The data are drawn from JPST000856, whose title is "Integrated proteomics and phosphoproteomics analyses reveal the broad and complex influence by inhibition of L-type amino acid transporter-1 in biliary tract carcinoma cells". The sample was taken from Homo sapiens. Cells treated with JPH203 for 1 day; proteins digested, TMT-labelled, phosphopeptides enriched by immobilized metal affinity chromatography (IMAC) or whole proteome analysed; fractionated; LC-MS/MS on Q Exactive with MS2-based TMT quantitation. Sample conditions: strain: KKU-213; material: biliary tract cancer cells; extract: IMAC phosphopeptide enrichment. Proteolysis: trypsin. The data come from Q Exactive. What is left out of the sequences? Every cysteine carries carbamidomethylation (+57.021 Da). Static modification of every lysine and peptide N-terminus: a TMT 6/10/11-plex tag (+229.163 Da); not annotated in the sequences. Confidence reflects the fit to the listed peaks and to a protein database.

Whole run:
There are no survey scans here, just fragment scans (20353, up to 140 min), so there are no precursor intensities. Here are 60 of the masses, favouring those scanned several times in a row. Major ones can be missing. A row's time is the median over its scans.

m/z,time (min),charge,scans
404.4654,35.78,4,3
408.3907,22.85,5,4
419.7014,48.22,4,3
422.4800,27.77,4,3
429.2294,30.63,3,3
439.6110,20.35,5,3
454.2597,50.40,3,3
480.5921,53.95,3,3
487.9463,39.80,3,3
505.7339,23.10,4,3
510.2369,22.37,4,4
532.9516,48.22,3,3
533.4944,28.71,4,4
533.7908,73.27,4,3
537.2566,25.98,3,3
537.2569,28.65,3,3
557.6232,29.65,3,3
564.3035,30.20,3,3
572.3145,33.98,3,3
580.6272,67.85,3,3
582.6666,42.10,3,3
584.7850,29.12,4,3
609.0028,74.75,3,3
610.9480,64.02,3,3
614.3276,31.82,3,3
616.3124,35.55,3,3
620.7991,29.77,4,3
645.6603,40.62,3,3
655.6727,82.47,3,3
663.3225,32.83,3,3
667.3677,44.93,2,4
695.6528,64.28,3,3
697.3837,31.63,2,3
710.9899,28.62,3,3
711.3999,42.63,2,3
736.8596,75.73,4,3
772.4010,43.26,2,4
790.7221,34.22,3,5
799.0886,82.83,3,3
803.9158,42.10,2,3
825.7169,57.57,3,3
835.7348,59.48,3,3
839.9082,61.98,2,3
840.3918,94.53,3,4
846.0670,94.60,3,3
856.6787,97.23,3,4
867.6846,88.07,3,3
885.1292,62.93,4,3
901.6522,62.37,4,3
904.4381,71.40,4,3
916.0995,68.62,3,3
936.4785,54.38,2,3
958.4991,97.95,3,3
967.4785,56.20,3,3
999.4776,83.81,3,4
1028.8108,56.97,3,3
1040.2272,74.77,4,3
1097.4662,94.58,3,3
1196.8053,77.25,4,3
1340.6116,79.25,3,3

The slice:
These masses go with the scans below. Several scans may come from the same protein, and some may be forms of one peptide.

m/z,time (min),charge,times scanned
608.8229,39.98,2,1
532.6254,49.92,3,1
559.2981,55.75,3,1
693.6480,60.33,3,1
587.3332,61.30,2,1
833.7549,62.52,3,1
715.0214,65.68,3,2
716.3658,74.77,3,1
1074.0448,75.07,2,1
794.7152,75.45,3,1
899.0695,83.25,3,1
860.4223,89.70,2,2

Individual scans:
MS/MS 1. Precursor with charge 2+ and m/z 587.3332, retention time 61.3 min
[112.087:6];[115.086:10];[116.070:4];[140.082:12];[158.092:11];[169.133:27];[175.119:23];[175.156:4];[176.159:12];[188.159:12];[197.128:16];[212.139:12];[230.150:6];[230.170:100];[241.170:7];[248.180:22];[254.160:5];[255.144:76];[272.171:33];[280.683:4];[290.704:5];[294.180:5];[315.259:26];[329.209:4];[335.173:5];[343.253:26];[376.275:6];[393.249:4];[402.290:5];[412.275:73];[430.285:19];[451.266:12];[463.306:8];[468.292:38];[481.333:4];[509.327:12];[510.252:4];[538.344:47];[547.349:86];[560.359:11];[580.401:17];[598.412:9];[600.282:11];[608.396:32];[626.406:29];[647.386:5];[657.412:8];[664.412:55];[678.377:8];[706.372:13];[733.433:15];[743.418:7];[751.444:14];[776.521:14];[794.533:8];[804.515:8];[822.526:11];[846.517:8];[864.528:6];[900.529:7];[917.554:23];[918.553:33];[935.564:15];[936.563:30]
First choice: LS(ph)PVPVPR (99%)
Assigned peaks: y1 = 175.119 | y2 = 272.171 | y4 = 468.292 | y6 = 664.412 | b1 = 343.253 | b2 = 510.252 | b4 = 706.372 | y1-NH3 = 158.092 | y2-H2O = 254.160 | y2-NH3 = 255.144 | y4-NH3 = 451.266 | y6-NH3 = 647.386 | y7-H3PO4 = 733.433 | b2-H3PO4 = 412.275 | b3-H3PO4 = 509.327 | b4-H3PO4 = 608.396 | b6-H3PO4 = 804.515 | a1 = 315.259 | a4 = 678.377 | p-H3PO4++ = 538.344 | internal-PV-CO = 169.133 | internal-PV = 197.128 | internal-PVP = 294.180 | internal-PVPV = 393.249 | immonium R-NH3 = 112.087 | whole tag = 230.170

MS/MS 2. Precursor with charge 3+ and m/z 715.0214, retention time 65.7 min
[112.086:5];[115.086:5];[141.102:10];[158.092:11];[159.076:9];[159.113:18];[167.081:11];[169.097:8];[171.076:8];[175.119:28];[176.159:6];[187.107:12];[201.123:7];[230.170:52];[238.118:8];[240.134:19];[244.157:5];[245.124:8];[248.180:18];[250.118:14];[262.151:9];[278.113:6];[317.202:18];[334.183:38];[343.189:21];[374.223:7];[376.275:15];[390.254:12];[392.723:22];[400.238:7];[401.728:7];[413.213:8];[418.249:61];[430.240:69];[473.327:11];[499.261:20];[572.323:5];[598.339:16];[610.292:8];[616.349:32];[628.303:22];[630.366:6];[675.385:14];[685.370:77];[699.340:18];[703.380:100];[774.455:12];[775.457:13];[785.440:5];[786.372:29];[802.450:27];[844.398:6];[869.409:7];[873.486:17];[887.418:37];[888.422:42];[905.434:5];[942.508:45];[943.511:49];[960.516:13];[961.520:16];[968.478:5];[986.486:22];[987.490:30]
First choice: STPTSVASVVTSAES(ph)PASR (99%)
Assigned peaks: y1 = 175.119 | y2 = 262.151 | y4 = 430.240 | b1 = 317.202 | b2 = 418.249 | b4 = 616.349 | b5 = 703.380 | b6 = 802.450 | b7 = 873.486 | b8 = 960.516 | y1-NH3 = 158.092 | y2-NH3 = 245.124 | y4-NH3 = 413.213 | y5-H3PO4 = 499.261 | y6-H3PO4 = 628.303 | y7-H3PO4 = 699.340 | y8-H3PO4 = 786.372 | y9-H3PO4 = 887.418 | y10-H3PO4 = 986.486 | b2-H2O = 400.238 | b4-H2O = 598.339 | b5-H2O = 685.370 | b8-H2O = 942.508 | a2 = 390.254 | a5 = 675.385 | a6 = 774.455 | internal-PA-CO = 141.102 | internal-AS = 159.076 | internal-SV-CO = 159.113 | internal-PA = 169.097 | internal-SV = 187.107 | internal-VT = 201.123 | immonium R-NH3 = 112.086 | whole tag = 230.170 | y9-H3PO4 isotope = 888.422 | b8-H2O isotope = 943.511 | b8 isotope = 961.520

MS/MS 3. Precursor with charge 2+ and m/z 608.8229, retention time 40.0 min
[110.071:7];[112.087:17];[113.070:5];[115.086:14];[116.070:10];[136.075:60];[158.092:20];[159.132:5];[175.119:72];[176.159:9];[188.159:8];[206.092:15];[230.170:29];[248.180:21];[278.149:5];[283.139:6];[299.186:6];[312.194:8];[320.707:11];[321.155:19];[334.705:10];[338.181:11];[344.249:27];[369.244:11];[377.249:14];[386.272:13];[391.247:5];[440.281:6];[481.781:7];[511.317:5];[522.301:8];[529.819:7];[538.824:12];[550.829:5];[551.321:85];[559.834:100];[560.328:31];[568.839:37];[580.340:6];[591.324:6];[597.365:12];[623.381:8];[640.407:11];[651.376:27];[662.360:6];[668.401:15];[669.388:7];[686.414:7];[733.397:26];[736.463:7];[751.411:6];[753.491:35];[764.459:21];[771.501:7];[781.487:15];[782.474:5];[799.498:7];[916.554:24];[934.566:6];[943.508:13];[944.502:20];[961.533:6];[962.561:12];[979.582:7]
First choice: RAAS(ph)AIYR (99%)
Assigned peaks: y1 = 175.119 | y2 = 338.181 | y4 = 522.301 | b1 = 386.272 | y1-NH3 = 158.092 | y2-NH3 = 321.155 | y5-H3PO4 = 591.324 | y6-H3PO4 = 662.360 | y7-H3PO4 = 733.397 | b2-NH3 = 440.281 | b3-NH3 = 511.317 | b4-H3PO4 = 597.365 | b4-H3PO4++ = 299.186 | b5-H3PO4 = 668.401 | b5-H3PO4++ = 334.705 | b6-H3PO4 = 781.487 | b6-H3PO4++ = 391.247 | p-H3PO4++ = 559.834 | immonium R-NH3 = 112.087 | immonium Y = 136.075 | whole tag = 230.170

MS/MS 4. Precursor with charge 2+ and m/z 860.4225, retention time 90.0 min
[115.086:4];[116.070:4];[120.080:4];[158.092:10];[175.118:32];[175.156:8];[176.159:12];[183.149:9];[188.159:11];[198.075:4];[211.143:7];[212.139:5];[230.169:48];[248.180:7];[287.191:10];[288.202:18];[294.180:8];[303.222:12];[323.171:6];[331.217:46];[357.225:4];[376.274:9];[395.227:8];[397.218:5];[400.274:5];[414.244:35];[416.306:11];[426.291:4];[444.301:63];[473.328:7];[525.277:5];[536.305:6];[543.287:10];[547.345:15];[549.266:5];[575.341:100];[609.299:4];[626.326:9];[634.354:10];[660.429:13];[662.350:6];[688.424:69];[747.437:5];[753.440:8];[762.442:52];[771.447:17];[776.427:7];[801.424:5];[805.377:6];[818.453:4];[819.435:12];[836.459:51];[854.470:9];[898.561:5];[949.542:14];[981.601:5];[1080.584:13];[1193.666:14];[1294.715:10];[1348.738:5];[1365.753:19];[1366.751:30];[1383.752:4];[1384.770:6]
First choice: TLMLPLT(ph)EGS(ph)LR (99%)
Assigned peaks: y1 = 175.118 | y2 = 288.202 | b1 = 331.217 | b2 = 444.301 | b3 = 575.341 | b4 = 688.424 | b6 = 898.561 | y1-NH3 = 158.092 | y3-H3PO4 = 357.225 | y4-H3PO4 = 414.244 | y5-H3PO4 = 543.287 | b2-H2O = 426.291 | b7-H3PO4 = 981.601 | a1 = 303.222 | a2 = 416.306 | a3 = 547.345 | a4 = 660.429 | internal-LP-CO = 183.149 | internal-LP = 211.143 | whole tag = 230.169

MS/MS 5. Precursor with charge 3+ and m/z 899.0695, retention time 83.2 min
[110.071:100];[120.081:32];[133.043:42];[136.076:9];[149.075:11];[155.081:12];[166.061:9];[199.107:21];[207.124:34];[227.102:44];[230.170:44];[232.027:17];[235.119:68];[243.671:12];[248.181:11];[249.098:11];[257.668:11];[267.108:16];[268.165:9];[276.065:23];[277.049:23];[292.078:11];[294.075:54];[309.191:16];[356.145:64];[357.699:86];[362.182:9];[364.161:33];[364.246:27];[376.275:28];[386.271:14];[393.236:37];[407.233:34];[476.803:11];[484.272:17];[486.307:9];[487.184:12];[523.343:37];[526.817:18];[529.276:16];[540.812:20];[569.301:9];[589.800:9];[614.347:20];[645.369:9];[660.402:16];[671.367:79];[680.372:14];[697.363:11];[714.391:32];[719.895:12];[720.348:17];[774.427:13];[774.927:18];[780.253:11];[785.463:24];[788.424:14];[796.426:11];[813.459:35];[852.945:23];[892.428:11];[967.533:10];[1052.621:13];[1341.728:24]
First choice: RQMS(ph)VPGIFNPHEIPEEMCD (99%)
Assigned peaks: y2 = 294.075 | y6 = 780.253 | b1 = 386.271 | b2++ = 257.668 | b3 = 645.369 | b8++ = 589.800 | y2-H2O = 276.065 | b4-H3PO4 = 714.391 | b4-H3PO4++ = 357.699 | b5-H3PO4 = 813.459 | b5-H3PO4++ = 407.233 | b7-H3PO4 = 967.533 | b7-H3PO4++ = 484.272 | b8-H3PO4++ = 540.812 | b9-H3PO4++ = 614.347 | b10-H3PO4 = 1341.728 | b10-H3PO4++ = 671.367 | b11-H3PO4++ = 719.895 | b12-H3PO4++ = 788.424 | b13-H3PO4++ = 852.945 | internal-PG = 155.081 | internal-PE-CO = 199.107 | internal-PH-CO = 207.124 | internal-PE = 227.102 | internal-PH = 235.119 | internal-HE-H2O = 249.098 | internal-HE = 267.108 | internal-PGI = 268.165 | internal-MC = 292.078 | internal-PEE = 356.145 | internal-PHE = 364.161 | internal-PEEM = 487.184 | internal-PGIFN = 529.276 | immonium H = 110.071 | immonium F = 120.081 | immonium C(cam) = 133.043 | whole tag = 230.170

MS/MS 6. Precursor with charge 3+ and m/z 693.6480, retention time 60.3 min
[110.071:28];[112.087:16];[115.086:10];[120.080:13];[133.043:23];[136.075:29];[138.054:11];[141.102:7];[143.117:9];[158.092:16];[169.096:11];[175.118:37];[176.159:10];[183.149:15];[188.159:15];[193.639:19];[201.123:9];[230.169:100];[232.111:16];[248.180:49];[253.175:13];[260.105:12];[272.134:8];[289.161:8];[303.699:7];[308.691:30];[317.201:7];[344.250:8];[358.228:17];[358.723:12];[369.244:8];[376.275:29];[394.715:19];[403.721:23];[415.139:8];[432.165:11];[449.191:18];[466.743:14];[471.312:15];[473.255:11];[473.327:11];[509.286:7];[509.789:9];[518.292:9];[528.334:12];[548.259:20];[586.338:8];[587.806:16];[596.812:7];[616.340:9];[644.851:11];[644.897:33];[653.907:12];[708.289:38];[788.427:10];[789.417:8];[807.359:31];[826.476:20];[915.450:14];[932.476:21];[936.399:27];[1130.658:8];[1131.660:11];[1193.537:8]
First choice: RFT(ph)GDSGIEVCVCNR (98%)
Assigned peaks: y1 = 175.118 | y2 = 289.161 | y3 = 449.191 | y4 = 548.259 | y5 = 708.289 | y6 = 807.359 | y7 = 936.399 | y10 = 1193.537 | b1++ = 193.639 | y1-NH3 = 158.092 | y2-NH3 = 272.134 | y3-NH3 = 432.165 | b3-H3PO4++ = 308.691 | b5-H3PO4 = 788.427 | b5-H3PO4++ = 394.715 | b7-H3PO4 = 932.476 | b7-H3PO4++ = 466.743 | b9-H3PO4++ = 587.806 | immonium R-NH3 = 112.087 | immonium F = 120.080 | immonium C(cam) = 133.043 | whole tag = 230.169

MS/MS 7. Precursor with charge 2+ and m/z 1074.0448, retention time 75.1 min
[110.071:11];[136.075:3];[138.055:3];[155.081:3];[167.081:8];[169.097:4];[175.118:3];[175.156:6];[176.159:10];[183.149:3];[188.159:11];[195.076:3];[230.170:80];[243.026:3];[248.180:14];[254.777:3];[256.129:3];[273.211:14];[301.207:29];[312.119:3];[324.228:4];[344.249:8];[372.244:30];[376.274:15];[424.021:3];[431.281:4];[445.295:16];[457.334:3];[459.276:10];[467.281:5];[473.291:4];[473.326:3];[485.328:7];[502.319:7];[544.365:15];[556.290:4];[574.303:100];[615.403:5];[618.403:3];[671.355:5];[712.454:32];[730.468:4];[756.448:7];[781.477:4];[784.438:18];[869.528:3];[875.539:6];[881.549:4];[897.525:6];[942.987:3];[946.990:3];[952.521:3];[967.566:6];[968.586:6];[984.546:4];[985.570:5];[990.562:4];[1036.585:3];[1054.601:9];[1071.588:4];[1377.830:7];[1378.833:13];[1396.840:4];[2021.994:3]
First choice: AASDPLLSSVS(ph)PAVS(ph)K (95%)
Assigned peaks: y1 = 376.274 | b1 = 301.207 | b2 = 372.244 | b3 = 459.276 | b4 = 574.303 | b5 = 671.355 | b6 = 784.438 | b7 = 897.525 | b8 = 984.546 | b9 = 1071.588 | y2-H3PO4 = 445.295 | y3-H3PO4 = 544.365 | y4-H3PO4 = 615.403 | y5-H3PO4 = 712.454 | b4-H2O = 556.290 | a1 = 273.211 | a2 = 344.249 | a3 = 431.281 | a6 = 756.448 | a7 = 869.528 | internal-PA = 169.097 | internal-PLL = 324.228 | whole tag = 230.170

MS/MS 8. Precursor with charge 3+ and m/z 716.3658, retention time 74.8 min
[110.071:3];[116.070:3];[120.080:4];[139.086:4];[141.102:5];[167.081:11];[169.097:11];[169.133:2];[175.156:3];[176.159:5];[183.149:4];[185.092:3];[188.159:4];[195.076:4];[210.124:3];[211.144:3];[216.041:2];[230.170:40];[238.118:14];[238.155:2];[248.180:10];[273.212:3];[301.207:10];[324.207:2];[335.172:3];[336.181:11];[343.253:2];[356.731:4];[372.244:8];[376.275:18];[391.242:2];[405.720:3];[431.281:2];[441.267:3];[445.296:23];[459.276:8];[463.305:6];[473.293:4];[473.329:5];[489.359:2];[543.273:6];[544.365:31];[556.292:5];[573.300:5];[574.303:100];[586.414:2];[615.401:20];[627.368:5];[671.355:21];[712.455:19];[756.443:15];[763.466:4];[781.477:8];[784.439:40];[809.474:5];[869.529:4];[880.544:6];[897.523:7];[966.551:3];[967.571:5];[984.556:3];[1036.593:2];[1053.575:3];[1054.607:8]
The same neutral mass as scan 7, in a different charge state and at about the same time. The peaks in common include that scan's b2, b3, b4, b5, b6, b7, b8 and y1.
First choice: AASDPLLSSVS(ph)PAVS(ph)K (80%); else AASDPLLSS(ph)VSPAVS(ph)K (20%)
Assigned peaks, assuming the first: y1 = 376.275 | y2 = 543.273 | y5++ = 405.720 | b1 = 301.207 | b2 = 372.244 | b3 = 459.276 | b4 = 574.303 | b5 = 671.355 | b6 = 784.439 | b7 = 897.523 | b8 = 984.556 | y2-H3PO4 = 445.296 | y3-H3PO4 = 544.365 | y4-H3PO4 = 615.401 | y5-H3PO4 = 712.455 | y5-H3PO4++ = 356.731 | b3-H2O = 441.267 | b4-H2O = 556.292 | b8-H2O = 966.551 | b9-H2O = 1053.575 | a1 = 273.212 | a3 = 431.281 | a6 = 756.443 | a7 = 869.529 | internal-PA-CO = 141.102 | internal-PA = 169.097 | internal-PL-CO = 183.149 | internal-PL = 211.144 | whole tag = 230.170

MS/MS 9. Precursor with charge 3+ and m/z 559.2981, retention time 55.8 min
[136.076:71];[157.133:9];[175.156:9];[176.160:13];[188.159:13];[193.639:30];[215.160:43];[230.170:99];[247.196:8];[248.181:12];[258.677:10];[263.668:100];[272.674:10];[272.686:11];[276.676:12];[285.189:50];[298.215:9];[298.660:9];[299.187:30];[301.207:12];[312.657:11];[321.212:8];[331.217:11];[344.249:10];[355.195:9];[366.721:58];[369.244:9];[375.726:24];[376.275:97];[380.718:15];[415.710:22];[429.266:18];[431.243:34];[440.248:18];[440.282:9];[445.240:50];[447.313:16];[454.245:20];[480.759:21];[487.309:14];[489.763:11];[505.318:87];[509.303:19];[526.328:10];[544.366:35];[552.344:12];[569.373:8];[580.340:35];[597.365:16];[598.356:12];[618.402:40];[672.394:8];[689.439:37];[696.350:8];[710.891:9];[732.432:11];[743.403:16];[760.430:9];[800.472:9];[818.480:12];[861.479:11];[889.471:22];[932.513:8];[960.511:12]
First choice: RAS(ph)AYEALEK (99%)
Assigned peaks: y1 = 376.275 | y2 = 505.318 | y3 = 618.402 | y4 = 689.439 | y5 = 818.480 | b1++ = 193.639 | b3++ = 312.657 | y2-H2O = 487.309 | y5-H2O = 800.472 | b2-NH3 = 440.282 | b3-H3PO4 = 526.328 | b3-H3PO4++ = 263.668 | b4-H3PO4 = 597.365 | b4-H3PO4++ = 299.187 | b5-H3PO4 = 760.430 | b5-H3PO4++ = 380.718 | b6-H3PO4 = 889.471 | b6-H3PO4++ = 445.240 | b7-H3PO4 = 960.511 | b7-H3PO4++ = 480.759 | immonium Y = 136.076 | whole tag = 230.170

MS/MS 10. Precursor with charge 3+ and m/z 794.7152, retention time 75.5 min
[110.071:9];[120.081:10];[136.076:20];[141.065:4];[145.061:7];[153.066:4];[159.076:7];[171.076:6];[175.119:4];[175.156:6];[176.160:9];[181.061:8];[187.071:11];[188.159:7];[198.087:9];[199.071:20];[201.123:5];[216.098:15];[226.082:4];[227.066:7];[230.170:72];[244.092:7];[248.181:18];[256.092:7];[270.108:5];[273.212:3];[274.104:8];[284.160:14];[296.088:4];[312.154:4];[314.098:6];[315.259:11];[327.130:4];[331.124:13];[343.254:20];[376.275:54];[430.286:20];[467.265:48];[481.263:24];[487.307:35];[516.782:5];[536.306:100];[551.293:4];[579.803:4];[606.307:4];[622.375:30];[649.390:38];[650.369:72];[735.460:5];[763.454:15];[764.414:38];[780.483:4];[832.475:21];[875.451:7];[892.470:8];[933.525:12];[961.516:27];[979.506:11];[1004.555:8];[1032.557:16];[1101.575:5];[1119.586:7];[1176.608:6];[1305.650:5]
First choice: ISGYIS(ph)EASGESQDICK (99%)
Assigned peaks: y1 = 376.275 | y2 = 536.306 | y3 = 649.390 | y4 = 764.414 | y5 = 892.470 | y6 = 979.506 | b1 = 343.254 | b2 = 430.286 | b3 = 487.307 | b4 = 650.369 | b5 = 763.454 | y5-NH3 = 875.451 | b6-H3PO4 = 832.475 | b7-H3PO4 = 961.516 | b8-H3PO4 = 1032.557 | b9-H3PO4 = 1119.586 | b10-H3PO4 = 1176.608 | b11-H3PO4 = 1305.650 | a1 = 315.259 | a4 = 622.375 | a5 = 735.460 | internal-AS-H2O = 141.065 | internal-SG = 145.061 | internal-AS = 159.076 | internal-GE = 187.071 | internal-SQ-H2O = 198.087 | internal-SQ = 216.098 | internal-QD = 244.092 | internal-SGE-H2O = 256.092 | internal-SGE = 274.104 | internal-SQD = 331.124 | immonium Y = 136.076 | whole tag = 230.170

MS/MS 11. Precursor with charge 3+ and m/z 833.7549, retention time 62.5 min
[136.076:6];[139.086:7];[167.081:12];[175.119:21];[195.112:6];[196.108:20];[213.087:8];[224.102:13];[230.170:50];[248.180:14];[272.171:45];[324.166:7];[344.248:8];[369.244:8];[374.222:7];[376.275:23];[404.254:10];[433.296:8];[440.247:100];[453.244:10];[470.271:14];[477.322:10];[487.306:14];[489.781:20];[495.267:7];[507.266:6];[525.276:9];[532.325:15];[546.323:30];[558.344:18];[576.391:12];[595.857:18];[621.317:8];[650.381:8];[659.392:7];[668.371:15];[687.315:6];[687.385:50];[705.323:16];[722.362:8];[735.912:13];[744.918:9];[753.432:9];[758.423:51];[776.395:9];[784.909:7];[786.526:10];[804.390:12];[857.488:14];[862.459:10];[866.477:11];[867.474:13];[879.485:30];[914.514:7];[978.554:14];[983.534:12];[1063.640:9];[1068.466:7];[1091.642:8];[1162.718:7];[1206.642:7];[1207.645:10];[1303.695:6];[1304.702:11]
First choice: RPPSPDVIVLSDNEQPSS(ph)PR (80%); else RPPSPDVIVLSDNEQPS(ph)SPR (5%)
Assigned peaks, assuming the first: y1 = 175.119 | y2 = 272.171 | b6 = 879.485 | b6++ = 440.247 | b7 = 978.554 | b7++ = 489.781 | b8 = 1091.642 | b8++ = 546.323 | b9++ = 595.857 | b12++ = 753.432 | y5-H3PO4 = 525.276 | b4-NH3 = 650.381 | b5-NH3++ = 374.222 | b6-NH3 = 862.459 | b12-NH3++ = 744.918 | a8 = 1063.640 | whole tag = 230.170

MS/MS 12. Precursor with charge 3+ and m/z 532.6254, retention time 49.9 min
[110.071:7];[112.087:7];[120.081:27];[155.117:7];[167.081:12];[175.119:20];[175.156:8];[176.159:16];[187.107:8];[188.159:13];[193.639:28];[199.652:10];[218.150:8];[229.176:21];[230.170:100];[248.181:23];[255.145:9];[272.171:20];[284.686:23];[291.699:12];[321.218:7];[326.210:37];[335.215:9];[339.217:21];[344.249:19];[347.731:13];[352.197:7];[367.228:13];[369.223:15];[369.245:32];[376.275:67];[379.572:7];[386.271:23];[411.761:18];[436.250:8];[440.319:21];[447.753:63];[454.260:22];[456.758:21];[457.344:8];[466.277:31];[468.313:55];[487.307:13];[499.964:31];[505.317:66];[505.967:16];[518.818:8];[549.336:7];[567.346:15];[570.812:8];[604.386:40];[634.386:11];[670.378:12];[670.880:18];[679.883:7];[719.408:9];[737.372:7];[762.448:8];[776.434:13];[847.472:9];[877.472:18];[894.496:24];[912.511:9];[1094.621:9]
First choice: RVPS(ph)AGDVEK (99%)
Assigned peaks: y1 = 376.275 | y2 = 505.317 | y3 = 604.386 | y4 = 719.408 | y5 = 776.434 | y6 = 847.472 | b1 = 386.271 | b1++ = 193.639 | b3++ = 291.699 | y2-H2O = 487.307 | b2-NH3 = 468.313 | b4-H3PO4++ = 326.210 | b7-H3PO4 = 894.496 | b7-H3PO4++ = 447.753 | a2 = 457.344 | p-H3PO4+++ = 499.964 | immonium R-NH3 = 112.087 | whole tag = 230.170

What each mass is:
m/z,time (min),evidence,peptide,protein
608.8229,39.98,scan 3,RAAS(ph)AIYR,RALY
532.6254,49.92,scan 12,RVPS(ph)AGDVEK,TOMM34
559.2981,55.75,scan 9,RAS(ph)AYEALEK,TOMM34
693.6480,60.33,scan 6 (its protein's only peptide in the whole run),RFT(ph)GDSGIEVCVCNR,WBP1L (rests on one peptide)
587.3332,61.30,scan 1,LS(ph)PVPVPR,RALY (or a close relative)
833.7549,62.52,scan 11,RPPSPDVIVLSDNEQPSS(ph)PR (site uncertain),GATAD2A
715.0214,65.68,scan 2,STPTSVASVVTSAES(ph)PASR,GATAD2A
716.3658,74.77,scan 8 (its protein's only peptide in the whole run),AASDPLLSSVS(ph)PAVS(ph)K (site uncertain),TFE3 (rests on one peptide)
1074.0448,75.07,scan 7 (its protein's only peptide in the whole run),AASDPLLSSVS(ph)PAVS(ph)K,TFE3 (rests on one peptide)
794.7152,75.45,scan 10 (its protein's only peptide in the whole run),ISGYIS(ph)EASGESQDICK,ZNF165 (rests on one peptide)
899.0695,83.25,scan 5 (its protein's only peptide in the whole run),RQMS(ph)VPGIFNPHEIPEEMCD,XPO1 (rests on one peptide)
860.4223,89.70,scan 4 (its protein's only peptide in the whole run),TLMLPLT(ph)EGS(ph)LR,MIGA2 (rests on one peptide)

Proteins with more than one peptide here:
- Scans 1 and 3: 2 peptides of Isoform 1 of RNA-binding protein Raly (RALY, Q9UKM9-2). These scans cover residues 103-110 and 118-125 of its 290 residues. 1 of the peptides could also come from a close relative.
- Scans 2 and 11: 2 peptides of Transcriptional repressor p66-alpha (GATAD2A, Q86YP4). These scans cover residues 97-116 and 326-344 of its 633 residues.
- Scans 9 and 12: 2 peptides of Mitochondrial import receptor subunit TOM34 (TOMM34, Q15785). These scans cover residues 91-100 and 183-192 of its 309 residues.